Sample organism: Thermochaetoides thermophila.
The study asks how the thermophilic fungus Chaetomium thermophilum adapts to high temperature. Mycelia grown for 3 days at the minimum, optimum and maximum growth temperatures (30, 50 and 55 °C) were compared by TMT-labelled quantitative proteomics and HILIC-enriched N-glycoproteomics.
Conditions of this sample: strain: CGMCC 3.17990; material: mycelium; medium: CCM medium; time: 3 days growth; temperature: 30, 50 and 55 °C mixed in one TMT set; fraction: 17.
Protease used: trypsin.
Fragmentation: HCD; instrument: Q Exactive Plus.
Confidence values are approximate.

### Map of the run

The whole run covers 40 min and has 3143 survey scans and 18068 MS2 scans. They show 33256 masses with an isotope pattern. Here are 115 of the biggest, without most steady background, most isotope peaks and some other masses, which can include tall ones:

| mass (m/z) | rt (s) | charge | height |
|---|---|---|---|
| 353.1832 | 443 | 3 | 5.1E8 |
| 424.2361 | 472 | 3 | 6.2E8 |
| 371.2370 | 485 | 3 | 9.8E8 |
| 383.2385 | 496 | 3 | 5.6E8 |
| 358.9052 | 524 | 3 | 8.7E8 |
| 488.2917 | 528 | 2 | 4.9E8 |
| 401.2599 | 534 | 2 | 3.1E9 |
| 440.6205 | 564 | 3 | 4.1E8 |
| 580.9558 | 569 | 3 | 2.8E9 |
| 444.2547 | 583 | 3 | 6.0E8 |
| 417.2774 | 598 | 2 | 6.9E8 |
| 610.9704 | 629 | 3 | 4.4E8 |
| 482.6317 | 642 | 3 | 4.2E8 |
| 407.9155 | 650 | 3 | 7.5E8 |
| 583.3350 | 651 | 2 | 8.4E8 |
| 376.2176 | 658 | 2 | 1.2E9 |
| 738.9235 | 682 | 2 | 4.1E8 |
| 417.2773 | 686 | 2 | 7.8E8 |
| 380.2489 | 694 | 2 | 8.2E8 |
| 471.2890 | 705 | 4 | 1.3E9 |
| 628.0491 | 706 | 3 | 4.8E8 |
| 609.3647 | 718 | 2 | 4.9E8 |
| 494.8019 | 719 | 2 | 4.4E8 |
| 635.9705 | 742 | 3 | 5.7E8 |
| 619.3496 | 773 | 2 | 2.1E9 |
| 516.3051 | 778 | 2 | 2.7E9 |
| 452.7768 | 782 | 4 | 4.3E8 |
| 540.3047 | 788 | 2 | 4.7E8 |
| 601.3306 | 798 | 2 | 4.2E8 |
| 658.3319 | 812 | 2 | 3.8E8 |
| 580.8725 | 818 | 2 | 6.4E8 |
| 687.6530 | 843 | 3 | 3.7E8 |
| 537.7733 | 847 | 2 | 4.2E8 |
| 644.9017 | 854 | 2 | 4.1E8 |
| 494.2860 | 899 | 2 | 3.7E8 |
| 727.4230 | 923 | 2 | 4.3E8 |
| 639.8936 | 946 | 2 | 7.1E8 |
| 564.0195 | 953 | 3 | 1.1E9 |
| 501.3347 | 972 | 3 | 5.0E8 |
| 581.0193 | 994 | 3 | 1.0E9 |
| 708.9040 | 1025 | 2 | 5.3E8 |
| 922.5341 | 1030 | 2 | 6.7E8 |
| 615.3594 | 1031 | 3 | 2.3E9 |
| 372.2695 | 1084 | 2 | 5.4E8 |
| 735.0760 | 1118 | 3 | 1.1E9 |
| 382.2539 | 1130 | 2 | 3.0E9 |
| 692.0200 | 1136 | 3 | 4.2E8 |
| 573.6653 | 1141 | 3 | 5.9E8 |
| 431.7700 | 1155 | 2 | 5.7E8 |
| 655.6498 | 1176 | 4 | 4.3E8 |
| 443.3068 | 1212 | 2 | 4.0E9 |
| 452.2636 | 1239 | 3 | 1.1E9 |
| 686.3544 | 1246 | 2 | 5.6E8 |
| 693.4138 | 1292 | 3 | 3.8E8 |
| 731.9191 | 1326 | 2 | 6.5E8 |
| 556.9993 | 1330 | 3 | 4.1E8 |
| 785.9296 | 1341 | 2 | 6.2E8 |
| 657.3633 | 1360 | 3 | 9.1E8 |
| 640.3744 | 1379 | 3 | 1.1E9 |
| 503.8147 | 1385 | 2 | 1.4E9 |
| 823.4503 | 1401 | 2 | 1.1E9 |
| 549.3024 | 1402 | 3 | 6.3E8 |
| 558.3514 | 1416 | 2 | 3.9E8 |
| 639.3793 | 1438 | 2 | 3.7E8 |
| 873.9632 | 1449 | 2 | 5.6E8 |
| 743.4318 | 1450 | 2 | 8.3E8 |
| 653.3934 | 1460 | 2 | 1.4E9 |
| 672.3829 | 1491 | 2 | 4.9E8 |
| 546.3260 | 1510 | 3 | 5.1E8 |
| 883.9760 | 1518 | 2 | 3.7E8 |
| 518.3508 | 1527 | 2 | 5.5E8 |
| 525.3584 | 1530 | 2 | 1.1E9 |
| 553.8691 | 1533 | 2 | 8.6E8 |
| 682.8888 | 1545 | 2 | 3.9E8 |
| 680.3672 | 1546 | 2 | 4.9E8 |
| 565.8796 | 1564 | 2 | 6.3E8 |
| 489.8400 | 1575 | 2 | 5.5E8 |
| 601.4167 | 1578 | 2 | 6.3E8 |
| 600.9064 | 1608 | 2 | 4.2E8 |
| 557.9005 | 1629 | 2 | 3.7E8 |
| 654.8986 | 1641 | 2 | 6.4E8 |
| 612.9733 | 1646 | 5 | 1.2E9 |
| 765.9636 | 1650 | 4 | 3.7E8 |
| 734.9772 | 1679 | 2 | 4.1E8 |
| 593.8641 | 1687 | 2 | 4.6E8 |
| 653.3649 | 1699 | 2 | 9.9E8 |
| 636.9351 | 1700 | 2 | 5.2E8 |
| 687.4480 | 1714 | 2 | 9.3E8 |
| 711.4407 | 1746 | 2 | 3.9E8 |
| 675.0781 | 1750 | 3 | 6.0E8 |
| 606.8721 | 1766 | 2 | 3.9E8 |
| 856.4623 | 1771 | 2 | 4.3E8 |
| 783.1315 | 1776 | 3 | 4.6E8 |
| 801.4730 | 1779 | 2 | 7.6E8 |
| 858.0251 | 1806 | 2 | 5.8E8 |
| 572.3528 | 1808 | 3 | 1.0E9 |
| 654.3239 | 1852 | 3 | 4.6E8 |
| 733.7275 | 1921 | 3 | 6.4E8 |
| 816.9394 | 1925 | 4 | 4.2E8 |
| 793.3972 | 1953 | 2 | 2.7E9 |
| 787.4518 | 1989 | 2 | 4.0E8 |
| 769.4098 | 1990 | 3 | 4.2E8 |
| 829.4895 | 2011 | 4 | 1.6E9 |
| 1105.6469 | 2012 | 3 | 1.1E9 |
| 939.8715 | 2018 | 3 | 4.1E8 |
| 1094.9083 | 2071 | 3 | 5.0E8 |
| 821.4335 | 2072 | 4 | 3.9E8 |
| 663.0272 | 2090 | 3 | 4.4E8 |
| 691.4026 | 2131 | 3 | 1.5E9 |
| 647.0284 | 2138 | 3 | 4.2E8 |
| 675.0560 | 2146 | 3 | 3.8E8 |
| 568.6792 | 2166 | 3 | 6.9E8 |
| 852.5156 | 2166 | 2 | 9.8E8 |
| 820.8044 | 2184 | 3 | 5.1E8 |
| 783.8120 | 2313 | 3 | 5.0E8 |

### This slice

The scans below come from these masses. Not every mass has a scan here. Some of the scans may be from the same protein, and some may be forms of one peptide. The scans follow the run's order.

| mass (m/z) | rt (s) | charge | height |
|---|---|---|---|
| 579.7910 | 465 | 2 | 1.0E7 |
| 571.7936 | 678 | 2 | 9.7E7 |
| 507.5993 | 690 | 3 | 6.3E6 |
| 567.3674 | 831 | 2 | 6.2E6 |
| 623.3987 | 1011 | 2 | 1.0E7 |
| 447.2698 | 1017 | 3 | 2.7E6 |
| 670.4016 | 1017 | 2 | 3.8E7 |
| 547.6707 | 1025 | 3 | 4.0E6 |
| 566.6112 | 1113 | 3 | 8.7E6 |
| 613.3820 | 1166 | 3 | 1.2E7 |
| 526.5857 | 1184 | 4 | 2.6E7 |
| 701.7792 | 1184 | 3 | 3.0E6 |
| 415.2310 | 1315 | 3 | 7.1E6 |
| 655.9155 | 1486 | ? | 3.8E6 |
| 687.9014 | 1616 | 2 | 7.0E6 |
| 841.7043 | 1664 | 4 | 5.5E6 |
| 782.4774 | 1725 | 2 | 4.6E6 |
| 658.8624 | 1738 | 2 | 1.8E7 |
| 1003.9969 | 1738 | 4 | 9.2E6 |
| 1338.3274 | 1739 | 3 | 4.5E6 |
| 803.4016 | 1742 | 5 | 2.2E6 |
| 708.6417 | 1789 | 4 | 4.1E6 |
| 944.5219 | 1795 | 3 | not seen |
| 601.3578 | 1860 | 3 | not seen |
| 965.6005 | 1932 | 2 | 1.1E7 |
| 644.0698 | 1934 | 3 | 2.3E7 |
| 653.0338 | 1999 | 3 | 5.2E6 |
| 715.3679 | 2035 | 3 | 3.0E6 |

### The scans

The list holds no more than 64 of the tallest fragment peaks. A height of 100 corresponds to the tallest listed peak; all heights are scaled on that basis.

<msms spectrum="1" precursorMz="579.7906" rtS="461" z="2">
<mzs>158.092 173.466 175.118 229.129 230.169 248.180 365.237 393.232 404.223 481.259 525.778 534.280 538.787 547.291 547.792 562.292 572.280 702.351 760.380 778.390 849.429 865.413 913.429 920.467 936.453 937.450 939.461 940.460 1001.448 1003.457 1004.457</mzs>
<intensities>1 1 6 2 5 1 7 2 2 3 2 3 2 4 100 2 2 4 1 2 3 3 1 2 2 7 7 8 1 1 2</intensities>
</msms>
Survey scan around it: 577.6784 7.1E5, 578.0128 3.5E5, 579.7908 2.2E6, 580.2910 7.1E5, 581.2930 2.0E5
Fragment annotation: 158.092 = y1-17, 175.118 = y1, 229.129 = y2-17, 230.169 = whole tag, 365.237 = a1, 393.232 = b1, 404.223 = y4, 547.792 = precursor-64(2+), 562.292 = y6, 702.351 = y8-64, 778.390 = b6-64, 849.429 = b7-64, 913.429 = b7, 920.467 = b8-64
Peptide: [TMT6plex]-YGM[Oxidation]GTSAAR
ID confidence: 0.90

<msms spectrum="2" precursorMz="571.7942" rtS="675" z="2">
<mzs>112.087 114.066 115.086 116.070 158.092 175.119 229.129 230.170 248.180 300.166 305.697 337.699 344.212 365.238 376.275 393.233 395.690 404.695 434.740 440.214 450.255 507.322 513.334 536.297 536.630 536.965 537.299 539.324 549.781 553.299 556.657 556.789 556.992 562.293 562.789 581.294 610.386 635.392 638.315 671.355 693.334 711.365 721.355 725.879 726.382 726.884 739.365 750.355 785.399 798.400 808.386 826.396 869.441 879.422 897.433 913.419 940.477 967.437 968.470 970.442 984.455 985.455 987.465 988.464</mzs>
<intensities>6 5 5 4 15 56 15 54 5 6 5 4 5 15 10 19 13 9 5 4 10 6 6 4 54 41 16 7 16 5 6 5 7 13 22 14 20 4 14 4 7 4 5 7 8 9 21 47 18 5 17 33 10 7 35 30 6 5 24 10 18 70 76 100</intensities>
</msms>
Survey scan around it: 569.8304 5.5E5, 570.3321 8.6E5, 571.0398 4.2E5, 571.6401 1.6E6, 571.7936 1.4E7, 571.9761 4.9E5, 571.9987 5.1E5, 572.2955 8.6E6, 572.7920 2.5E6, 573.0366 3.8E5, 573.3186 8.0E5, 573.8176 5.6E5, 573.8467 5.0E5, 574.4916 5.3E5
Against scan 1, this peptide measures about 15.99 Da lighter. Shared peaks include that scan's b1, y1 and y6. Moved by the same mass: scan 1's b7 to 897.433.
Fragment annotation: 112.087 = immonium R-17, 158.092 = y1-17, 175.119 = y1, 229.129 = y2-17, 230.170 = whole tag, 300.166 = y3-17, 365.238 = a1, 393.233 = b1, 450.255 = b2, 553.299 = a3, 562.293 = y6, 562.789 = precursor-18(2+), 581.294 = b3, 638.315 = b4, 693.334 = y7, 711.365 = a5, 721.355 = b5-18, 739.365 = b5, 750.355 = y8, 798.400 = a6, 808.386 = b6-18, 826.396 = b6, 869.441 = a7, 879.422 = b7-18, 897.433 = b7, 940.477 = a8, 968.470 = b8
Peptide: [TMT6plex]-YGMGTSAAR
ID confidence: 0.99

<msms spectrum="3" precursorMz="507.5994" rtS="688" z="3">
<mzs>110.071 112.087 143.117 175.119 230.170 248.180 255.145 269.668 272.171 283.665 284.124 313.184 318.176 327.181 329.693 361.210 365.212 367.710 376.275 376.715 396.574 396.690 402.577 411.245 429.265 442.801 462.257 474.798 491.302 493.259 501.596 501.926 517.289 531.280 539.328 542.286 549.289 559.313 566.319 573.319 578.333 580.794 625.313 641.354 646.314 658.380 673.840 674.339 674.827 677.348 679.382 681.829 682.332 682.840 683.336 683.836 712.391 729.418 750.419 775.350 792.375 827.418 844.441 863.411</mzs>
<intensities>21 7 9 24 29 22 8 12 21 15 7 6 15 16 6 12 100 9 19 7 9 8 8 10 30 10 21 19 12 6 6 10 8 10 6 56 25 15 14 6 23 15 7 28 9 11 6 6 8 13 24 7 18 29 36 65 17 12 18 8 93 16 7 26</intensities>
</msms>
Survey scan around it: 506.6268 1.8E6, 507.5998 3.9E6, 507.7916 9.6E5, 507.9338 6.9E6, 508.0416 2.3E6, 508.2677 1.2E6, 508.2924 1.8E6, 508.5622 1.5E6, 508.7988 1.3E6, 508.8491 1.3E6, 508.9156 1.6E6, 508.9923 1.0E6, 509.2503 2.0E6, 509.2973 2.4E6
Fragment annotation: 112.087 = immonium R-17, 175.119 = y1, 230.170 = whole tag, 255.145 = y2-17, 272.171 = y2, 329.693 = y5(2+), 361.210 = b1, 365.212 = y6(2+), 411.245 = y3-17, 462.257 = b2, 501.596 = precursor-18(3+), 501.926 = precursor-17(3+), 531.280 = b3-18, 542.286 = y4-17, 549.289 = b3, 559.313 = y4, 580.794 = y10(2+), 625.313 = b9(2+), 641.354 = y5-17, 658.380 = y5, 673.840 = b10(2+), 674.339 = b10(2+) M+1, 677.348 = b4, 712.391 = y6-17, 729.418 = y6, 775.350 = b5-17, 792.375 = b5, 827.418 = y7-17, 844.441 = y7, 863.411 = b6
Peptide: [TMT6plex]-MTSQDAVMRPR
ID confidence: 0.99

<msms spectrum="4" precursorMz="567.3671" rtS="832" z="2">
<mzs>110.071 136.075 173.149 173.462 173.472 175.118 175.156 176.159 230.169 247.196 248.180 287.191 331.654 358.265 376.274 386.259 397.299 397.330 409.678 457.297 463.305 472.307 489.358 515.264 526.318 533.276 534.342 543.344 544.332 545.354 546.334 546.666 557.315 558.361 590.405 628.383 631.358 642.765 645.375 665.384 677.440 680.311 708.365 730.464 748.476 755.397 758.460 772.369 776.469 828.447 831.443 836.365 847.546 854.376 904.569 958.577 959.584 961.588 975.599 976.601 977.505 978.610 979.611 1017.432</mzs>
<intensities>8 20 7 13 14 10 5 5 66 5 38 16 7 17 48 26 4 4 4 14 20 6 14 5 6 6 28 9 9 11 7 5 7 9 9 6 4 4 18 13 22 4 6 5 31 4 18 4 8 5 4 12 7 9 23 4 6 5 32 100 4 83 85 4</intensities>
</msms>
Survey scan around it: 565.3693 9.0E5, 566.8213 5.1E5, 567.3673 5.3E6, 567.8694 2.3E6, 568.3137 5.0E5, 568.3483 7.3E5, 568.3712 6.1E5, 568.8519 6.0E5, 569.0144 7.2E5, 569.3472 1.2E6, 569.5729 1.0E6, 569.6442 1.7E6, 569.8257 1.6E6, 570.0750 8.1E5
Fragment annotation: 230.169 = whole tag, 287.191 = b1, 358.265 = a2, 376.274 = y1, 386.259 = b2, 457.297 = b3, 489.358 = y2, 526.318 = b4-18, 544.332 = b4, 558.361 = precursor-18(2+), 590.405 = y3, 645.375 = b5, 677.440 = y4, 730.464 = y5-18, 748.476 = y5, 758.460 = b6, 847.546 = y6
Peptide: [TMT6plex]-GVASTIK[TMT6plex]
ID confidence: 0.99

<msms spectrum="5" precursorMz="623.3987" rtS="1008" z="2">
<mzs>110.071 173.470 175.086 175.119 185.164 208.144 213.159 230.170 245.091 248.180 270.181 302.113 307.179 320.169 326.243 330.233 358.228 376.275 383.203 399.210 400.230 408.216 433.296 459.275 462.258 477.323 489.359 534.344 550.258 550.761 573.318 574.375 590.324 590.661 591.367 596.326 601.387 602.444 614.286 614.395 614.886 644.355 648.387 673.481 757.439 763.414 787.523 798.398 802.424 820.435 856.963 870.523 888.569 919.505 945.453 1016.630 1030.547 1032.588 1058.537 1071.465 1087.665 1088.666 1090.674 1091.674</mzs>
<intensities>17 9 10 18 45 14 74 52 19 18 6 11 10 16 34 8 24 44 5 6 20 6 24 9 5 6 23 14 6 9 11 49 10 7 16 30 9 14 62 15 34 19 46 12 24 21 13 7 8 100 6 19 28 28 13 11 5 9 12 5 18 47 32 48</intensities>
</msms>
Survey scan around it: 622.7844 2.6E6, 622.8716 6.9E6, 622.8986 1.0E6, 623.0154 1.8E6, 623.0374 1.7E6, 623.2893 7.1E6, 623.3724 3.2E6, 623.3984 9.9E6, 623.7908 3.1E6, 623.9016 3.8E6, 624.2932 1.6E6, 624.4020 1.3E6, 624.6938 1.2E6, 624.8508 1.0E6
Fragment annotation: 230.170 = whole tag, 330.233 = a1, 358.228 = b1, 376.275 = y1, 459.275 = b2, 489.359 = y2, 573.318 = b3, 602.444 = y3, 614.395 = precursor-18(2+), 614.886 = precursor-17(2+), 644.355 = b4, 673.481 = y4, 757.439 = b5, 787.523 = y5, 870.523 = b6, 888.569 = y6
Peptide: [TMT6plex]-QTNALLK[TMT6plex]
ID confidence: 0.99

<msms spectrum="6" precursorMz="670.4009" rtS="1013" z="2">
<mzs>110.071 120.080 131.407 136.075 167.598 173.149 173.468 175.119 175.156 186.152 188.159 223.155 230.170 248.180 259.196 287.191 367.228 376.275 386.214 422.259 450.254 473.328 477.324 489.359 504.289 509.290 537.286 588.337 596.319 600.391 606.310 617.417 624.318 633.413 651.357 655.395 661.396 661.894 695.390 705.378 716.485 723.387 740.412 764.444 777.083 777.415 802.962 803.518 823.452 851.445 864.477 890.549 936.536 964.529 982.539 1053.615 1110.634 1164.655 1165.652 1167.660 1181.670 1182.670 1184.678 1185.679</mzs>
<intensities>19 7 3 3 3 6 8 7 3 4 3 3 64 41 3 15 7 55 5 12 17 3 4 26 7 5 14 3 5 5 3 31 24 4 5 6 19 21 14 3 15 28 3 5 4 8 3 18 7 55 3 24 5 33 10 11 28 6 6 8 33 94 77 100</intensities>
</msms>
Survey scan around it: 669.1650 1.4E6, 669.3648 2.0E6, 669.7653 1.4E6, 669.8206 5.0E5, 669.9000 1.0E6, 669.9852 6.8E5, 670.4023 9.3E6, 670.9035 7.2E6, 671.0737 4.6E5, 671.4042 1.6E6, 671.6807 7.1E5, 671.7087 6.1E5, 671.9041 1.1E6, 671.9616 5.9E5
Fragment annotation: 136.075 = immonium Y, 230.170 = whole tag, 259.196 = a1, 287.191 = b1, 376.275 = y1, 422.259 = a2, 450.254 = b2, 489.359 = y2, 509.290 = a3, 537.286 = b3, 596.319 = a4, 600.391 = y3-17, 606.310 = b4-18, 617.417 = y3, 624.318 = b4, 661.396 = precursor-18(2+), 661.894 = precursor-17(2+), 695.390 = a5, 705.378 = b5-18, 716.485 = y4, 723.387 = b5, 803.518 = y5, 823.452 = a6, 851.445 = b6, 890.549 = y6, 936.536 = a7, 964.529 = b7, 1053.615 = y7
Peptide: [TMT6plex]-GYSSVQIK[TMT6plex]
ID confidence: 0.99

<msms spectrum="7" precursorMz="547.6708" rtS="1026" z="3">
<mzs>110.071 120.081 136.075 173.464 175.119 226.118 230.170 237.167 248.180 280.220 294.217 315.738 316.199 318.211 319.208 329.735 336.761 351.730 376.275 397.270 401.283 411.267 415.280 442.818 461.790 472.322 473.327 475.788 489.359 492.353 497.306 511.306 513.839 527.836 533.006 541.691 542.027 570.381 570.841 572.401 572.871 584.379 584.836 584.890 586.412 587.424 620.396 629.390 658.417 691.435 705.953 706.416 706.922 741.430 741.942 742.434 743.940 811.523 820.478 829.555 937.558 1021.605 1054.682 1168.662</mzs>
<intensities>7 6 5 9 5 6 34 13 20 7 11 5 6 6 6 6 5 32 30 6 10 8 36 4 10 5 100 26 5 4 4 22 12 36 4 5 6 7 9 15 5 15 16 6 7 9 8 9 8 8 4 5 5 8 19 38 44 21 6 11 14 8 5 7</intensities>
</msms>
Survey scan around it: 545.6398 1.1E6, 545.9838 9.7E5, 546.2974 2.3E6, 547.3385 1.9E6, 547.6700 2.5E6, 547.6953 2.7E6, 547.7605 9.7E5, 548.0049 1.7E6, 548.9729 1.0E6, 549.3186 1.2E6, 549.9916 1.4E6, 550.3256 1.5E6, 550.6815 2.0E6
Fragment annotation: 120.081 = immonium F, 136.075 = immonium Y, 230.170 = whole tag, 237.167 = y2(2+), 294.217 = b1(2+), 329.735 = b2(2+), 376.275 = y1, 411.267 = b3(2+), 473.327 = y2, 475.788 = b4(2+), 511.306 = b5(2+), 584.836 = b6(2+), 587.424 = b1, 620.396 = y3, 691.435 = y4, 820.478 = y5, 1021.605 = b5
Peptide: [TMT6plex]-K[TMT6plex]AYEAFPK[TMT6plex]
ID confidence: 0.99

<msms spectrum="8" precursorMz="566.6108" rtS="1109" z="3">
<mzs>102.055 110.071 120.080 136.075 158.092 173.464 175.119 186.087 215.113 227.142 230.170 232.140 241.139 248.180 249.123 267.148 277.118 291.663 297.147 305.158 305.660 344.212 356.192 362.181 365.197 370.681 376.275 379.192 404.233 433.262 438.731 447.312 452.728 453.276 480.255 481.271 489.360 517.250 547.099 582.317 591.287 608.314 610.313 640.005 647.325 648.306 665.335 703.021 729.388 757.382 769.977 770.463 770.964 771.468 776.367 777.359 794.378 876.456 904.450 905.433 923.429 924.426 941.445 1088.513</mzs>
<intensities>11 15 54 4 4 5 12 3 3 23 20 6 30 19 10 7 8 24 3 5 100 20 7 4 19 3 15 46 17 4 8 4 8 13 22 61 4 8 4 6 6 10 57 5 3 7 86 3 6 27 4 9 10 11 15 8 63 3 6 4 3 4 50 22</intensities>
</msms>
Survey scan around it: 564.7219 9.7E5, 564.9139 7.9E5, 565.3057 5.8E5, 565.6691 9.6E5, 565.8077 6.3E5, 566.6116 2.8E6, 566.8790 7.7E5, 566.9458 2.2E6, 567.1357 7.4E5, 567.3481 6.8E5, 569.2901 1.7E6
Fragment annotation: 102.055 = immonium E, 110.071 = immonium H, 120.080 = immonium F, 158.092 = y1-17, 175.119 = y1, 186.087 = internal-GQ, 215.113 = y2-17, 230.170 = whole tag, 232.140 = y2, 241.139 = b2(2+), 249.123 = internal-TF, 277.118 = internal-EF, 297.147 = b3-17(2+), 305.660 = b3(2+), 344.212 = b1, 362.181 = y3-17, 370.681 = b4-17(2+), 379.192 = b4(2+), 452.728 = b5(2+), 453.276 = a2, 480.255 = y4, 481.271 = b2, 517.250 = b6(2+), 582.317 = a3, 591.287 = y5-17, 608.314 = y5, 610.313 = b3, 647.325 = y6-18, 648.306 = y6-17, 665.335 = y6, 729.388 = a4, 757.382 = b4, 776.367 = y7-18, 794.378 = y7, 876.456 = a5, 904.450 = b5, 923.429 = y8-18, 924.426 = y8-17, 941.445 = y8, 1088.513 = y9
Peptide: [TMT6plex]-NHEFFEGQTFGR
ID confidence: 0.99

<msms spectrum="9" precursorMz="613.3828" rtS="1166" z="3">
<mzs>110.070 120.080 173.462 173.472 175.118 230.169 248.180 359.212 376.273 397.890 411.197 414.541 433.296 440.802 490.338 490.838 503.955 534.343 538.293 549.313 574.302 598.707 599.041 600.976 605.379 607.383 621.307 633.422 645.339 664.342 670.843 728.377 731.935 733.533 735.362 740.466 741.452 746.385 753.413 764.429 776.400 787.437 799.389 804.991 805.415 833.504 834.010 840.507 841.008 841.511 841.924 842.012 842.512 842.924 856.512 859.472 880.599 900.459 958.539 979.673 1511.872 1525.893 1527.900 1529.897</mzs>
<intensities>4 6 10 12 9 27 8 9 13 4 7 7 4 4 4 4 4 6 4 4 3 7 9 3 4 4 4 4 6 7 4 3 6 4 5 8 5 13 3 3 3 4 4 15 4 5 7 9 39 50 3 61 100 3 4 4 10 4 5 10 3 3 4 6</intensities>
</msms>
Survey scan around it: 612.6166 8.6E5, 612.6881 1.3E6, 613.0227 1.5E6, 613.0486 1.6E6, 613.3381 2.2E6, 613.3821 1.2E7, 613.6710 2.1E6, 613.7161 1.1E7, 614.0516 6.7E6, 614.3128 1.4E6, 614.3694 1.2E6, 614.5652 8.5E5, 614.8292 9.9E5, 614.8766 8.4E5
Fragment annotation: 120.080 = immonium F, 230.169 = whole tag, 359.212 = b1, 376.273 = y1, 440.802 = y3(2+), 490.338 = y4(2+), 490.838 = y4(2+) M+1, 574.302 = b4, 607.383 = precursor-18(3+), 645.339 = b5, 728.377 = b6-18, 731.935 = b10(2+), 733.533 = y2, 740.466 = y10(2+), 746.385 = b6, 859.472 = b7, 880.599 = y3, 958.539 = b8, 979.673 = y4
Peptide: [TMT6plex]-EGGTATIVFK[TMT6plex]K[TMT6plex]
ID confidence: 0.99

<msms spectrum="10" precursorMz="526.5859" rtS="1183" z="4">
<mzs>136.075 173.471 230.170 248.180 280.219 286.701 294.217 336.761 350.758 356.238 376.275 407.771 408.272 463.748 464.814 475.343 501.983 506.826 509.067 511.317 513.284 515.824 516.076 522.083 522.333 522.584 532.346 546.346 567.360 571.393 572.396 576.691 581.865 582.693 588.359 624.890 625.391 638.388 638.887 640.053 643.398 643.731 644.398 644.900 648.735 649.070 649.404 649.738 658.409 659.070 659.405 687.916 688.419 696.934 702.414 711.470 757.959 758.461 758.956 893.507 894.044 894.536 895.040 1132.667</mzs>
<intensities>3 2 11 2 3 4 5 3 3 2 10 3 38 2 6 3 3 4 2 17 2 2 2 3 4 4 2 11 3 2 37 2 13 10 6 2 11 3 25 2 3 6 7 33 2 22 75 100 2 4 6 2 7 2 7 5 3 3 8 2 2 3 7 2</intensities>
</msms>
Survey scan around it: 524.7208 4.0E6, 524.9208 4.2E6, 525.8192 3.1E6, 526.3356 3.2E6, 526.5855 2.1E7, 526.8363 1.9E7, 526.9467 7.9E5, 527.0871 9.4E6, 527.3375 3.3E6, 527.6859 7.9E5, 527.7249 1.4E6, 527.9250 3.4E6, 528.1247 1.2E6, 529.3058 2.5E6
Fragment annotation: 136.075 = immonium Y, 230.170 = whole tag, 286.701 = y3(2+), 294.217 = b1(2+), 350.758 = b2(2+), 356.238 = y4-17(2+), 376.275 = y1, 408.272 = b3(2+), 464.814 = b4(2+), 475.343 = y2, 506.826 = y7(2+), 511.317 = b9(3+), 522.083 = precursor-18(4+), 522.333 = precursor-17(4+), 522.584 = precursor-17(4+) M+1, 546.346 = b5(2+), 572.396 = y3, 576.691 = b11(3+), 581.865 = b6(2+), 588.359 = y8(2+), 638.887 = b7(2+), 644.900 = y9(2+), 688.419 = b8(2+), 702.414 = y10(2+), 711.470 = y4-17, 757.959 = b9-17(2+), 758.461 = b9-17(2+) M+1, 758.956 = y11(2+)
Peptide: [TMT6plex]-K[TMT6plex]LDLYANVRPVK[TMT6plex]
ID confidence: 0.99

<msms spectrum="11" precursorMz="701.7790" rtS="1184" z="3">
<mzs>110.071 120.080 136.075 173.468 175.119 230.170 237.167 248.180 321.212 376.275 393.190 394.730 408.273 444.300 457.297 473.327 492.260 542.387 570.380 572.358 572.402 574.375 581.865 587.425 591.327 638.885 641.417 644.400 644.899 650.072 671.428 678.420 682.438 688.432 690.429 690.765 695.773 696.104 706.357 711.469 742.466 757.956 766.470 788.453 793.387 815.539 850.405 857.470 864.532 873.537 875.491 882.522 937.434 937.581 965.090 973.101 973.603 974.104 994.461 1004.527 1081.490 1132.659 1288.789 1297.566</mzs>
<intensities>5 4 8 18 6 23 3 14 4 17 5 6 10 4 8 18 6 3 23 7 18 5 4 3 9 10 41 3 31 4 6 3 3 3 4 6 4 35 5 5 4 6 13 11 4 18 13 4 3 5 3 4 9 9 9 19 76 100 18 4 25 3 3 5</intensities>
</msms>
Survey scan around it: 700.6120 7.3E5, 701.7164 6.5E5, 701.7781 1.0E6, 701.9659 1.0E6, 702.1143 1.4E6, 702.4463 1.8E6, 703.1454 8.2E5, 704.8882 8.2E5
Same neutral mass as scan 10, in a different charge state and at about the same time. Shared peaks include scan 10's b3(2+), b6(2+), b7(2+), y1, y3 and y9(2+).
Fragment annotation: 136.075 = immonium Y, 230.170 = whole tag, 376.275 = y1, 408.273 = b3(2+), 572.402 = y3, 581.865 = b6(2+), 587.425 = b1, 638.885 = b7(2+), 644.899 = y9(2+), 695.773 = precursor-18(3+), 696.104 = precursor-17(3+), 711.469 = y4-17, 757.956 = b9-17(2+), 766.470 = b9(2+), 815.539 = b3, 864.532 = b11(2+), 1288.789 = y9
Peptide: [TMT6plex]-K[TMT6plex]LDLYANVRPVK[TMT6plex]
ID confidence: 0.98

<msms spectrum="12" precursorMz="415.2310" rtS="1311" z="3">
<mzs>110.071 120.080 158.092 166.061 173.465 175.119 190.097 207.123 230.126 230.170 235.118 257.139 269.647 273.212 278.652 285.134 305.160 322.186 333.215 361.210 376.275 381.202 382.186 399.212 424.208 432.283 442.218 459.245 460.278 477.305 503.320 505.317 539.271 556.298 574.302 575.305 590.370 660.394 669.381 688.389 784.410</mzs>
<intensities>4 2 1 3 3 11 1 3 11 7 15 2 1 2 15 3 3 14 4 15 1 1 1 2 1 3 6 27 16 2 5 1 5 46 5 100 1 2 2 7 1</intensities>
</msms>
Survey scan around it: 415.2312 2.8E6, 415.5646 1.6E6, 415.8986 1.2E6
Fragment annotation: 110.071 = immonium H, 120.080 = immonium F, 158.092 = y1-17, 175.119 = y1, 207.123 = internal-PH-28, 230.126 = y3(2+), 230.170 = whole tag, 235.118 = internal-PH, 257.139 = internal-HF-28, 278.652 = y4(2+), 285.134 = internal-HF, 305.160 = y2-17, 322.186 = y2, 333.215 = a1, 361.210 = b1, 382.186 = internal-PHF, 432.283 = a2, 442.218 = y3-17, 459.245 = y3, 460.278 = b2, 539.271 = y4-17, 556.298 = y4, 575.305 = b3, 660.394 = a4, 669.381 = y5, 688.389 = b4, 784.410 = y6
Peptide: [TMT6plex]-MVDIPHFR
ID confidence: 0.99

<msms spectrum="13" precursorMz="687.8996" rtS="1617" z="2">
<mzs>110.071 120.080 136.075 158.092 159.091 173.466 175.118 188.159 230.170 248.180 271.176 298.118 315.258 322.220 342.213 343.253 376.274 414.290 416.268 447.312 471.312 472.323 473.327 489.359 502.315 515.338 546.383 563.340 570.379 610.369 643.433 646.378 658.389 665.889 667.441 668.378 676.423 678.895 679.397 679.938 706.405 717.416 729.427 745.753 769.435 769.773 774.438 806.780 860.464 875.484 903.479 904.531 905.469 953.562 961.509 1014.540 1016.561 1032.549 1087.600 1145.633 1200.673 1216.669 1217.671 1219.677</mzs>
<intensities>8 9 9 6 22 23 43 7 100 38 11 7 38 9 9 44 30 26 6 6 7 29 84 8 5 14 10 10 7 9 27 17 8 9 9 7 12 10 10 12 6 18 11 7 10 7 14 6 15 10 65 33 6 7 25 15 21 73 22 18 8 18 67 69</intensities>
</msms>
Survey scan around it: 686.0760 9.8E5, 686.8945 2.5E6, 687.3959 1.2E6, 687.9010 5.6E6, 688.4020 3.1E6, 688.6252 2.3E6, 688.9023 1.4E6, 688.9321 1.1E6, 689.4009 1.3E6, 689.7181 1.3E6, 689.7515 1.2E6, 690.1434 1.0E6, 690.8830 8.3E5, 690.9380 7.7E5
Fragment annotation: 158.092 = y1-17, 175.118 = y1, 230.170 = whole tag, 271.176 = y2-17, 315.258 = a1, 342.213 = y3-17, 343.253 = b1, 414.290 = b2, 472.323 = y4, 515.338 = b3, 646.378 = b4, 658.389 = y6, 678.895 = precursor-18(2+), 679.397 = precursor-18(2+) M+1, 717.416 = b5, 729.427 = y7, 774.438 = b6, 860.464 = y8, 875.484 = a7, 903.479 = b7, 961.509 = y9, 1014.540 = y10-18, 1016.561 = b8, 1032.549 = y10, 1087.600 = b9, 1200.673 = b10
Peptide: [TMT6plex]-IATMAGEIALR
ID confidence: 0.99

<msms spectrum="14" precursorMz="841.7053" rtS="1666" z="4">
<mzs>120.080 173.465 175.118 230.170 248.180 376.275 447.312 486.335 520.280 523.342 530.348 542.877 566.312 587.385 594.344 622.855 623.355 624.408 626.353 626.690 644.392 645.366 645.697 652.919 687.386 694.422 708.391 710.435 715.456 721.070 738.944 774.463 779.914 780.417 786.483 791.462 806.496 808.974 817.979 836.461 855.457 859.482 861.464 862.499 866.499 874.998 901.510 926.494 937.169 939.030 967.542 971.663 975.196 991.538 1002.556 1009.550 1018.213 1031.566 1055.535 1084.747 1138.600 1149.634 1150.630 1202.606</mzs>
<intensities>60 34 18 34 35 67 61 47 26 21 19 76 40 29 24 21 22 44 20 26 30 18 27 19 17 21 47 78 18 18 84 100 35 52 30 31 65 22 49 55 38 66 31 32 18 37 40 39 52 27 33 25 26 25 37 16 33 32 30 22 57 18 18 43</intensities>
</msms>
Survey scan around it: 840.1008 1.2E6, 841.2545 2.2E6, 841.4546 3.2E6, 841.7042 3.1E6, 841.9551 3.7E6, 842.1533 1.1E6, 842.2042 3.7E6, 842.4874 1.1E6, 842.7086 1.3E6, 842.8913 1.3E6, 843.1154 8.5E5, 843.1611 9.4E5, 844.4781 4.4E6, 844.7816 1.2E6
Fragment annotation: 120.080 = immonium F, 230.170 = whole tag, 376.275 = y1, 447.312 = y2, 486.335 = b5(2+), 530.348 = y3-64, 542.877 = b6(2+), 594.344 = y3, 624.408 = b7(2+), 644.392 = y4-64, 652.919 = b8(2+), 708.391 = y4, 710.435 = b9(2+), 738.944 = b10(2+), 774.463 = b11(2+), 791.462 = y5-64, 808.974 = b12-18(2+), 817.979 = b12(2+), 855.457 = y5, 862.499 = y6-64, 874.998 = b13(2+), 926.494 = y6, 939.030 = b14(2+), 967.542 = b15(2+), 971.663 = b5, 991.538 = y7-64, 1031.566 = b16(2+), 1055.535 = y7, 1084.747 = b6, 1138.600 = y8-64, 1202.606 = y8
Peptide: [TMT6plex]-K[TMT6plex]ATVILYGDGASNQGQVFEAFNM[Oxidation]AK[TMT6plex] isolated at M+1
ID confidence: 0.99

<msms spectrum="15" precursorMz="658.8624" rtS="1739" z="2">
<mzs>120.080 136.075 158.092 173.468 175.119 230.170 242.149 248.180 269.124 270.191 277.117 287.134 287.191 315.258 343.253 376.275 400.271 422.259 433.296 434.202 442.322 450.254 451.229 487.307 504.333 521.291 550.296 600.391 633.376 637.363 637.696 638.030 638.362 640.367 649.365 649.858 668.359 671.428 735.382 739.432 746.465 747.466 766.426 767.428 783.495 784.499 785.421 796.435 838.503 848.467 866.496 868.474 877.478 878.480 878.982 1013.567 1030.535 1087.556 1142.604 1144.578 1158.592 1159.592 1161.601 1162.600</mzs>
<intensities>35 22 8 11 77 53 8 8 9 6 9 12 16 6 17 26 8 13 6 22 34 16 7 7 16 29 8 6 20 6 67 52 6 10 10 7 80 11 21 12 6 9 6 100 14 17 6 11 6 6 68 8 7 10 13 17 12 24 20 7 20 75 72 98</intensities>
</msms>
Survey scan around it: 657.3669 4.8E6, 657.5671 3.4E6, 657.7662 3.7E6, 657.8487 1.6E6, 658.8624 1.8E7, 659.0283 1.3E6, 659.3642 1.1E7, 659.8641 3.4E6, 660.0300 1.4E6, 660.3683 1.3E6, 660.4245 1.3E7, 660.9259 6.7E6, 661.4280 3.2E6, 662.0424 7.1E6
Fragment annotation: 120.080 = immonium F, 136.075 = immonium Y, 158.092 = y1-17, 175.119 = y1, 230.170 = whole tag, 277.117 = internal-FE, 287.134 = y2-17, 287.191 = b1, 422.259 = a2, 434.202 = y3-17, 450.254 = b2, 451.229 = y3, 521.291 = b3, 550.296 = y4, 640.367 = a4, 649.365 = y5, 649.858 = precursor-18(2+), 668.359 = b4, 739.432 = a5, 767.428 = b5, 796.435 = y6, 838.503 = a6, 866.496 = b6, 1013.567 = b7, 1030.535 = y8, 1142.604 = b8
Peptide: [TMT6plex]-GYAFVVFER
ID confidence: 0.99

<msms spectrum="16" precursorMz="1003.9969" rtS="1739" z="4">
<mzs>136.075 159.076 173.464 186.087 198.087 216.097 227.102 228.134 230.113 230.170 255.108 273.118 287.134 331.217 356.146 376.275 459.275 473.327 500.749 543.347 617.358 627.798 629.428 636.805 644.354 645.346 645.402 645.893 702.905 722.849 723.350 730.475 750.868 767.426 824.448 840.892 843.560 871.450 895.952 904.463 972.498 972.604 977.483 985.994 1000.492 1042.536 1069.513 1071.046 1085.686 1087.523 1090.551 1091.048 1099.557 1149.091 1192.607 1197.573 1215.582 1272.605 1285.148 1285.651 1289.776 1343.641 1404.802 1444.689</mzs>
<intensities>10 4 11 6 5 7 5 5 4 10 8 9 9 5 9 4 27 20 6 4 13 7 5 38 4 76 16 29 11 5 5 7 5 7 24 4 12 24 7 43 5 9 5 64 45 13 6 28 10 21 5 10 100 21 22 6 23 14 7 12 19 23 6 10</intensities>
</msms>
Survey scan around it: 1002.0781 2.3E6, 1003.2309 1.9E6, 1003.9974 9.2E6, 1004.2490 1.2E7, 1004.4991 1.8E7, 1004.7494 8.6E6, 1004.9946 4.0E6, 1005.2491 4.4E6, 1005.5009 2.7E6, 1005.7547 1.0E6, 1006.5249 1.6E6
Fragment annotation: 136.075 = immonium Y, 159.076 = internal-TG, 186.087 = internal-QG, 198.087 = internal-SQ-18, 216.097 = internal-SQ, 227.102 = internal-PE, 228.134 = internal-GGL, 230.113 = internal-GAT, 230.170 = whole tag, 255.108 = internal-SQG-18, 273.118 = internal-SQG, 287.134 = internal-TGQ, 331.217 = b1, 356.146 = internal-PEE, 376.275 = y1, 459.275 = b2, 473.327 = y2, 543.347 = y7(2+), 617.358 = a3, 629.428 = y3, 702.905 = y10(2+), 730.475 = y4, 767.426 = y11(2+), 824.448 = y12(2+), 843.560 = y5, 871.450 = b5, 895.952 = y13-17(2+), 904.463 = y13(2+), 972.498 = a6, 972.604 = y6, 977.483 = y14-17(2+), 985.994 = y14(2+), 1000.492 = b6, 1042.536 = y15(2+), 1069.513 = b7-18, 1071.046 = y16(2+), 1085.686 = y7, 1087.523 = b7, 1090.551 = y17-18(2+), 1091.048 = y17-17(2+), 1099.557 = y17(2+), 1149.091 = y18(2+), 1192.607 = y19(2+), 1197.573 = b8-18, 1215.582 = b8, 1272.605 = b9, 1285.148 = y21(2+), 1285.651 = y21(2+) M+1, 1289.776 = y9, 1343.641 = b10, 1404.802 = y10, 1444.689 = b11
Peptide: [TMT6plex]-TQWPEESQGATGQSVGGLYC[Carbamidomethyl]NEDGFLELTRPK[TMT6plex]
ID confidence: 0.99

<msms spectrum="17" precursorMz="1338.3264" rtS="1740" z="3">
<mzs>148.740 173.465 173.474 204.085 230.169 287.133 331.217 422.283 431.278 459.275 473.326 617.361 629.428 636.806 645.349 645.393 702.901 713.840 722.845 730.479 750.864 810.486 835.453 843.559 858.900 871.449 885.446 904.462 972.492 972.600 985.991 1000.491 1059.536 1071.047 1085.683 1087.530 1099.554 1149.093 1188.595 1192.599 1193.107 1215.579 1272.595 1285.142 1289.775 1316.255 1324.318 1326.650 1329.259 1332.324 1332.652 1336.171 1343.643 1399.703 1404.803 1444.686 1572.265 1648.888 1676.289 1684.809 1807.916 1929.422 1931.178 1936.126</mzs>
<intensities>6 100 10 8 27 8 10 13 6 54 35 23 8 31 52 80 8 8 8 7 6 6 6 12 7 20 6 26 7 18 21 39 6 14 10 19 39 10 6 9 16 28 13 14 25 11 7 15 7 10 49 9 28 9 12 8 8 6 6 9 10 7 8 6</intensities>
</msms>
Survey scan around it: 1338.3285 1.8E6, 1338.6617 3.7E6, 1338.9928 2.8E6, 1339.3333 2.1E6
Same neutral mass as scan 16, at another charge and at about the same time. Recurring here: scan 16's y10(2+), y13(2+), y14(2+), y16(2+), y17(2+), y18(2+), y19(2+) and y21(2+).
Fragment annotation: 230.169 = whole tag, 287.133 = internal-TGQ, 331.217 = b1, 422.283 = y5(2+), 431.278 = a2, 459.275 = b2, 473.326 = y2, 617.361 = a3, 629.428 = y3, 645.349 = b3, 645.393 = y9(2+), 702.901 = y10(2+), 730.479 = y4, 843.559 = y5, 871.449 = b5, 904.462 = y13(2+), 972.492 = a6, 972.600 = y6, 985.991 = y14(2+), 1000.491 = b6, 1071.047 = y16(2+), 1085.683 = y7, 1087.530 = b7, 1099.554 = y17(2+), 1149.093 = y18(2+), 1192.599 = y19(2+), 1193.107 = y19(2+) M+1, 1215.579 = b8, 1272.595 = b9, 1285.142 = y21(2+), 1289.775 = y9, 1326.650 = y22-18(2+), 1332.324 = precursor-18(3+), 1332.652 = precursor-17(3+), 1343.643 = b10, 1399.703 = y24(2+), 1404.803 = y10, 1444.686 = b11, 1676.289 = y29-17(2+), 1684.809 = y29(2+), 1807.916 = y13
Peptide: [TMT6plex]-TQWPEESQGATGQSVGGLYC[Carbamidomethyl]NEDGFLELTRPK[TMT6plex]
ID confidence: 0.99

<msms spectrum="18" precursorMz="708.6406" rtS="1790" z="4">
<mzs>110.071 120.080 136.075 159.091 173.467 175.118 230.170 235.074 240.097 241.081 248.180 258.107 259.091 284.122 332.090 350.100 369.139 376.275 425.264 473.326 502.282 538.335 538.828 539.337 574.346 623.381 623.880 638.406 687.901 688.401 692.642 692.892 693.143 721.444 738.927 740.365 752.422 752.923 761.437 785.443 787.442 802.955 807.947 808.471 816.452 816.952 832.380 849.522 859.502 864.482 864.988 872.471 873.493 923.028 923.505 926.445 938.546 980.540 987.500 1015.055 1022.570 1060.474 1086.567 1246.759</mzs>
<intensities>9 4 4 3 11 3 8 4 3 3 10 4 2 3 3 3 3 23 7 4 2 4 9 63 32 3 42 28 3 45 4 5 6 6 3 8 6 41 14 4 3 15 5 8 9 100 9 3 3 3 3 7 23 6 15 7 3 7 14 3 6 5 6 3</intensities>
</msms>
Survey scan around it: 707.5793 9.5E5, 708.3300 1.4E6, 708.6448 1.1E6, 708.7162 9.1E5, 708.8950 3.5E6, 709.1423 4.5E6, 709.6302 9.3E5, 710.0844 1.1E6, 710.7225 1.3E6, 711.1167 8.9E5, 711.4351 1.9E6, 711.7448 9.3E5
Fragment annotation: 120.080 = immonium F, 136.075 = immonium Y, 230.170 = whole tag, 235.074 = internal-SM[Oxidation], 240.097 = internal-EQ-18, 241.081 = internal-EE-18, 258.107 = internal-EQ, 259.091 = internal-EE, 332.090 = internal-DSM[Oxidation]-18, 350.100 = internal-DSM[Oxidation], 376.275 = y1, 425.264 = b3(2+), 538.828 = b6(2+), 539.337 = y2, 574.346 = b7(2+), 623.880 = b8(2+), 638.406 = y3, 688.401 = b9(2+), 692.642 = precursor-64(4+), 692.892 = precursor-64(4+) M+1, 693.143 = precursor-64(4+) M+2, 721.444 = y4-64, 752.923 = b10(2+), 785.443 = y4, 807.947 = b11-18(2+), 808.471 = y5-64, 816.952 = b11(2+), 849.522 = b3, 864.482 = b12-18(2+), 864.988 = b12-17(2+), 872.471 = y5, 873.493 = b12(2+), 923.028 = b13(2+), 923.505 = y6-64, 980.540 = b14(2+), 987.500 = y6, 1015.055 = b15-18(2+), 1022.570 = y7-64, 1086.567 = y7, 1246.759 = b8
Peptide: [TMT6plex]-FK[TMT6plex]DAGVAVEEQIVDSM[Oxidation]VYK[TMT6plex]
ID confidence: 0.99

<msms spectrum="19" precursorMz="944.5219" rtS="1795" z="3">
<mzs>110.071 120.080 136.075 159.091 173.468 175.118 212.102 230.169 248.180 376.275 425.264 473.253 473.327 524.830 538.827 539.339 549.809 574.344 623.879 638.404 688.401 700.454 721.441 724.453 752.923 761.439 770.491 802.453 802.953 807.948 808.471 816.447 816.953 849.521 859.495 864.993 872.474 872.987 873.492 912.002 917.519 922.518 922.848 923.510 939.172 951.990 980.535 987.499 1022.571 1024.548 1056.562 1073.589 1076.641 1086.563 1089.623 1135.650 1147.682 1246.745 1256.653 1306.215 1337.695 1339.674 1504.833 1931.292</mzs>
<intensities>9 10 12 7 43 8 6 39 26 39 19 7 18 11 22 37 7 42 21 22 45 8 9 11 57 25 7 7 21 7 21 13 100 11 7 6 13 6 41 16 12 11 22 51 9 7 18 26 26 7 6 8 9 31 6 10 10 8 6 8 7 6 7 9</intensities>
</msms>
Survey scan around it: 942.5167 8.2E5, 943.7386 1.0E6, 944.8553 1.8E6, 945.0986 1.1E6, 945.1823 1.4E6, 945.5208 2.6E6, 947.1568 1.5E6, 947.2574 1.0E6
Same neutral mass as scan 18, at another charge and at about the same time. The peaks in common include scan 18's b12(2+), b14(2+), y1, y2, y3, y5, y6 and y7.
Fragment annotation: 120.080 = immonium F, 136.075 = immonium Y, 230.169 = whole tag, 376.275 = y1, 425.264 = b3(2+), 538.827 = b6(2+), 539.339 = y2, 574.344 = b7(2+), 623.879 = b8(2+), 638.404 = y3, 688.401 = b9(2+), 721.441 = y4-64, 752.923 = b10(2+), 807.948 = b11-18(2+), 808.471 = y5-64, 816.953 = b11(2+), 849.521 = b3, 872.474 = y5, 873.492 = b12(2+), 980.535 = b14(2+), 987.499 = y6, 1022.571 = y7-64, 1076.641 = b6, 1086.563 = y7, 1135.650 = y8-64, 1147.682 = b7, 1246.745 = b8, 1504.833 = b10
Peptide: [TMT6plex]-FK[TMT6plex]DAGVAVEEQIVDSM[Oxidation]VYK[TMT6plex]
ID confidence: 0.99

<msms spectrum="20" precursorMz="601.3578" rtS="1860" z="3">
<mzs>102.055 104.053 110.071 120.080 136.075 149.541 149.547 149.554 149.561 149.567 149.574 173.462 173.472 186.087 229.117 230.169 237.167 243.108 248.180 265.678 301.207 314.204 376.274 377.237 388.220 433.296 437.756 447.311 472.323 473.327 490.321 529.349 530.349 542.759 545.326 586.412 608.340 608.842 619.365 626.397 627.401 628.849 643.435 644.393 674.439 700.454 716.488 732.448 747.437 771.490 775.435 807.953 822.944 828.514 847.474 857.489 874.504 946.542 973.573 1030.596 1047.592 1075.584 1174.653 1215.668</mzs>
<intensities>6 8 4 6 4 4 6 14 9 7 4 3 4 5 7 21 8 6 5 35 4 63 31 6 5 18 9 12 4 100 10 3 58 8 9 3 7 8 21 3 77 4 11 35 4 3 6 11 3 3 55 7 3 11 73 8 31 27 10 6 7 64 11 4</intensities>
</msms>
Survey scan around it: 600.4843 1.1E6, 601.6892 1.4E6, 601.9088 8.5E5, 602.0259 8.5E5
Fragment annotation: 102.055 = immonium E, 120.080 = immonium F, 229.117 = internal-LD, 230.169 = whole tag, 265.678 = y3(2+), 314.204 = y4(2+), 376.274 = y1, 377.237 = b1, 433.296 = y2, 490.321 = b2, 530.349 = y3, 619.365 = b3, 627.401 = y4, 732.448 = b4, 847.474 = b5, 946.542 = b6, 1047.592 = a7, 1075.584 = b7, 1174.653 = b8
Peptide: [TMT6plex]-FIELDVEVPPGK[TMT6plex] isolated at M+1
ID confidence: 0.99

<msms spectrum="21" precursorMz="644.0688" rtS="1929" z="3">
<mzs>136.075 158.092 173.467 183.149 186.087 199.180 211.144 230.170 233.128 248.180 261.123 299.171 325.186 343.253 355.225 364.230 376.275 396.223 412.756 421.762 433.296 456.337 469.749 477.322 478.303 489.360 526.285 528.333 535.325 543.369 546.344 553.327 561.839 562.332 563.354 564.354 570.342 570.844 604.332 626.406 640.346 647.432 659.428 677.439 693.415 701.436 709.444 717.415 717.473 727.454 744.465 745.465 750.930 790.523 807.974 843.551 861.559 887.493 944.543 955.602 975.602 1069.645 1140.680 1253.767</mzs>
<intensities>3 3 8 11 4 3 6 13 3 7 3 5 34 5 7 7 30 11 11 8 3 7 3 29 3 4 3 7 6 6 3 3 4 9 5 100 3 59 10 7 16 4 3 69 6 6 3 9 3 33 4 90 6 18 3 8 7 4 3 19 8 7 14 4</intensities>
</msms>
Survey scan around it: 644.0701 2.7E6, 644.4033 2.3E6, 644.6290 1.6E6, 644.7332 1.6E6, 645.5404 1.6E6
Fragment annotation: 158.092 = internal-NA-28, 183.149 = internal-PI-28, 186.087 = internal-NA, 211.144 = internal-PI, 230.170 = whole tag, 299.171 = internal-INA, 325.186 = internal-PIN, 343.253 = b1, 376.275 = y1, 396.223 = internal-PINA, 456.337 = b2, 477.322 = y2, 543.369 = b3, 546.344 = y3-18, 564.354 = y3, 626.406 = b4-18, 659.428 = y4-18, 677.439 = y4, 717.473 = a5, 727.454 = b5-18, 745.465 = b5, 790.523 = y5, 843.551 = y6-18, 861.559 = y6, 955.602 = b7, 975.602 = y7, 1069.645 = b8, 1140.680 = b9, 1253.767 = b10
Peptide: [TMT6plex]-IISTTPINALISTK[TMT6plex]
ID confidence: 0.99

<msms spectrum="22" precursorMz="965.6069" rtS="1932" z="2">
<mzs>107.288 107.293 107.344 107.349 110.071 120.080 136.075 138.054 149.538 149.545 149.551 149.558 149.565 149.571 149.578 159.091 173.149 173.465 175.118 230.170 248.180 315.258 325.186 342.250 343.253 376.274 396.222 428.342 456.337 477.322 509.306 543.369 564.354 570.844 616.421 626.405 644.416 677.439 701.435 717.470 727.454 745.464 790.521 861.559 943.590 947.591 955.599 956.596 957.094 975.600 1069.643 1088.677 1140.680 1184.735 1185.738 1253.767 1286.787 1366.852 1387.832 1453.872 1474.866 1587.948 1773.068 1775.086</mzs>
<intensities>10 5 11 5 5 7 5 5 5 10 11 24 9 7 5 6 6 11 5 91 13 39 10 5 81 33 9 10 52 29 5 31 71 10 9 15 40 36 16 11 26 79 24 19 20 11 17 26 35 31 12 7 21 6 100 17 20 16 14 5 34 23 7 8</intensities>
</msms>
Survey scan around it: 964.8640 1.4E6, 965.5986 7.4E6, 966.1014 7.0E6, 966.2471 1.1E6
The same neutral mass as scan 21, at another charge and at about the same time. Recurring here: scan 21's b10, y1, y2, y3, y4, y5, y6 and y7.
Fragment annotation: 230.170 = whole tag, 315.258 = a1, 325.186 = internal-PIN, 343.253 = b1, 376.274 = y1, 396.222 = internal-PINA, 428.342 = a2, 456.337 = b2, 477.322 = y2, 509.306 = internal-PINAL, 543.369 = b3, 564.354 = y3, 616.421 = a4, 626.405 = b4-18, 644.416 = b4, 677.439 = y4, 717.470 = a5, 727.454 = b5-18, 745.464 = b5, 790.521 = y5, 861.559 = y6, 955.599 = b7, 956.596 = precursor-18(2+), 957.094 = precursor-17(2+), 975.600 = y7, 1069.643 = b8, 1088.677 = y8, 1140.680 = b9, 1185.738 = y9, 1253.767 = b10, 1286.787 = y10, 1366.852 = b11, 1387.832 = y11, 1453.872 = b12, 1474.866 = y12, 1587.948 = y13
Peptide: [TMT6plex]-IISTTPINALISTK[TMT6plex]
ID confidence: 0.90

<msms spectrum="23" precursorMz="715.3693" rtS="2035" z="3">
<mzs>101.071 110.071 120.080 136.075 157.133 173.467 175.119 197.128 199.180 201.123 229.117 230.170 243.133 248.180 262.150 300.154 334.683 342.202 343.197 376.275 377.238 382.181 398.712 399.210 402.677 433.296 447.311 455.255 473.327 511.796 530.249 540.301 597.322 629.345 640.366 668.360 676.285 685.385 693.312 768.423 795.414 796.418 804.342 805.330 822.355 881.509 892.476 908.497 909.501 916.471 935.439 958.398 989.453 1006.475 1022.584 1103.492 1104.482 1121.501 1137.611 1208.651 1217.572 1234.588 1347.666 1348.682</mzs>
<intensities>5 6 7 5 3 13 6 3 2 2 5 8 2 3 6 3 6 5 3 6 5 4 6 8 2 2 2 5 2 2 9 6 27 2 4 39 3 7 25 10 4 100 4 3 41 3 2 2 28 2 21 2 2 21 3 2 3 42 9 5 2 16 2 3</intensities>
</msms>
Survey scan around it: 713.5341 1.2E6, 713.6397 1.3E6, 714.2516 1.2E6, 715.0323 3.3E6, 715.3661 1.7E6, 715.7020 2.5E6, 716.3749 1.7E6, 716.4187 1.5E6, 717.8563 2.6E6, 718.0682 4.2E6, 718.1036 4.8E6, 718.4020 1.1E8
Fragment annotation: 101.071 = immonium Q, 110.071 = immonium H, 120.080 = immonium F, 136.075 = immonium Y, 175.119 = y1, 201.123 = internal-LD-28, 229.117 = internal-LD, 230.170 = whole tag, 243.133 = internal-IE, 262.150 = y2, 300.154 = internal-LDA, 342.202 = internal-ILD, 377.238 = b1, 382.181 = y3-17, 399.210 = y3, 402.677 = y6-18(2+), 530.249 = y4, 540.301 = b2, 597.322 = b3, 640.366 = a4, 668.360 = b4, 676.285 = y5-17, 693.312 = y5, 768.423 = a5, 796.418 = b5, 804.342 = y6-18, 805.330 = y6-17, 822.355 = y6, 881.509 = a6, 892.476 = b6-17, 909.501 = b6, 935.439 = y7, 989.453 = y8-17, 1006.475 = y8, 1022.584 = b7, 1103.492 = y9-18, 1104.482 = y9-17, 1121.501 = y9, 1137.611 = b8, 1208.651 = b9, 1234.588 = y10, 1347.666 = y11
Peptide: [TMT6plex]-FYGAQILDAIEYMHSR isolated at M+1
ID confidence: 0.99

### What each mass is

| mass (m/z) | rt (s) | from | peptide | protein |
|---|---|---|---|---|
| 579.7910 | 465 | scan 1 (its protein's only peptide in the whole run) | [TMT6plex]-YGM[Oxidation]GTSAAR | CTHT_0069820 (rests on one peptide) |
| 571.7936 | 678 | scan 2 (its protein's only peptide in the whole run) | [TMT6plex]-YGMGTSAAR | CTHT_0069820 (rests on one peptide) |
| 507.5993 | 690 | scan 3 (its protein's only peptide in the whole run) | [TMT6plex]-MTSQDAVMRPR | Uncharacterized protein (G0SH42) (rests on one peptide) |
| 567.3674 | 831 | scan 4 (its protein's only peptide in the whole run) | [TMT6plex]-GVASTIK[TMT6plex] | Protein HGH1 homolog (G0S5J3) (rests on one peptide) |
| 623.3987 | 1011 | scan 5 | [TMT6plex]-QTNALLK[TMT6plex] | Uncharacterized protein (G0SEN4) |
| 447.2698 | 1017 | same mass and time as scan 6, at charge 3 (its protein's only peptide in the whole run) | [TMT6plex]-GYSSVQIK[TMT6plex] | ENTH domain-containing protein (G0SAK2) (rests on one peptide) |
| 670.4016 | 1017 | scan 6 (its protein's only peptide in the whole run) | [TMT6plex]-GYSSVQIK[TMT6plex] | ENTH domain-containing protein (G0SAK2) (rests on one peptide) |
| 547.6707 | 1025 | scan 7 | [TMT6plex]-K[TMT6plex]AYEAFPK[TMT6plex] | Uncharacterized protein (G0SEN4) |
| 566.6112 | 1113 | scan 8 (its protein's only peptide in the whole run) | [TMT6plex]-NHEFFEGQTFGR | non-specific serine/threonine protein kinase (G0RYN4) (rests on one peptide) |
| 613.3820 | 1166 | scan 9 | [TMT6plex]-EGGTATIVFK[TMT6plex]K[TMT6plex] | Uncharacterized protein (G0S0A3) |
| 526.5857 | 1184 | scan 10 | [TMT6plex]-K[TMT6plex]LDLYANVRPVK[TMT6plex] | homoisocitrate dehydrogenase (G0SBX6) |
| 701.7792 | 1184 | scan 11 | [TMT6plex]-K[TMT6plex]LDLYANVRPVK[TMT6plex] | homoisocitrate dehydrogenase (G0SBX6) |
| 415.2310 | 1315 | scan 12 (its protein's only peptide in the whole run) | [TMT6plex]-MVDIPHFR | Zinc finger domain-containing protein (G0RY32) (rests on one peptide) |
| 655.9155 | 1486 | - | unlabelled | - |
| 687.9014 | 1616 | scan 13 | [TMT6plex]-IATMAGEIALR | homoisocitrate dehydrogenase (G0SBX6) |
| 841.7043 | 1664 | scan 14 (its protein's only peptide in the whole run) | [TMT6plex]-K[TMT6plex]ATVILYGDGASNQGQVFEAFNM[Oxidation]AK[TMT6plex] isolated at M+1 | CTHT_0069820 (rests on one peptide) |
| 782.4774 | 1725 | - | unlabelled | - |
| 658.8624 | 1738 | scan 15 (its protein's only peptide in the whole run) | [TMT6plex]-GYAFVVFER | U1 small nuclear ribonucleoprotein 70 kDa-like protein (G0S615) (rests on one peptide) |
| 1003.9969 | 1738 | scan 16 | [TMT6plex]-TQWPEESQGATGQSVGGLYC[Carbamidomethyl]NEDGFLELTRPK[TMT6plex] | Uncharacterized protein (G0S0A3) |
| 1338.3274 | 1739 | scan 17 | [TMT6plex]-TQWPEESQGATGQSVGGLYC[Carbamidomethyl]NEDGFLELTRPK[TMT6plex] | Uncharacterized protein (G0S0A3) |
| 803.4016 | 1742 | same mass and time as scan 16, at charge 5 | [TMT6plex]-TQWPEESQGATGQSVGGLYC[Carbamidomethyl]NEDGFLELTRPK[TMT6plex] | Uncharacterized protein (G0S0A3) |
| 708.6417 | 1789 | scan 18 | [TMT6plex]-FK[TMT6plex]DAGVAVEEQIVDSM[Oxidation]VYK[TMT6plex] | homoisocitrate dehydrogenase (G0SBX6) |
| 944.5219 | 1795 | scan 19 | [TMT6plex]-FK[TMT6plex]DAGVAVEEQIVDSM[Oxidation]VYK[TMT6plex] | homoisocitrate dehydrogenase (G0SBX6) |
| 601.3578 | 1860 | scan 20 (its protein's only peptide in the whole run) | [TMT6plex]-FIELDVEVPPGK[TMT6plex] isolated at M+1 | Zinc finger domain-containing protein (G0RY32) (rests on one peptide) |
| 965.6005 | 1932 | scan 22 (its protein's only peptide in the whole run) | [TMT6plex]-IISTTPINALISTK[TMT6plex] | Altered inheritance of mitochondria protein 24, mitochondrial (G0SBE8) (rests on one peptide) |
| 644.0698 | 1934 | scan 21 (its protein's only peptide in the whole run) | [TMT6plex]-IISTTPINALISTK[TMT6plex] | Altered inheritance of mitochondria protein 24, mitochondrial (G0SBE8) (rests on one peptide) |
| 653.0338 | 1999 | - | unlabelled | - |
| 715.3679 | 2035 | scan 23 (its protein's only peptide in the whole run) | [TMT6plex]-FYGAQILDAIEYMHSR isolated at M+1 | non-specific serine/threonine protein kinase (G0RYN4) (rests on one peptide) |

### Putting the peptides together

- Scans 1, 2 and 14: 2 peptides of Pyruvate dehydrogenase E1 component subunit alpha, mitochondrial (CTHT_0069820, G0SHF3, Chaetomium thermophilum). These scans cover residues 207-231 and 246-254 of its 411 residues.
- Scans 5 and 7: 2 peptides of Uncharacterized protein (CTHT_0064370, G0SEN4, Chaetomium thermophilum). These scans cover residues 115-121 and 221-228 of its 276 residues.
- Scans 8 and 23: 2 peptides of non-specific serine/threonine protein kinase (CTHT_0007310, G0RYN4, Chaetomium thermophilum). These scans cover residues 408-423 and 571-582 of its 899 residues.
- Scans 9, 16 and 17: 2 peptides of Uncharacterized protein (CTHT_0009310, G0S0A3, Chaetomium thermophilum). These scans cover residues 226-257 and 417-427 of its 429 residues.
- Scans 10, 11, 13, 18 and 19: 3 peptides of homoisocitrate dehydrogenase (CTHT_0055150, G0SBX6, Chaetomium thermophilum). These scans cover residues 99-110, 161-171 and 218-236 of its 359 residues.
- Scans 12 and 20: 2 peptides of Zinc finger domain-containing protein (CTHT_0005220, G0RY32, Chaetomium thermophilum). These scans cover residues 111-122 and 255-262 of its 468 residues.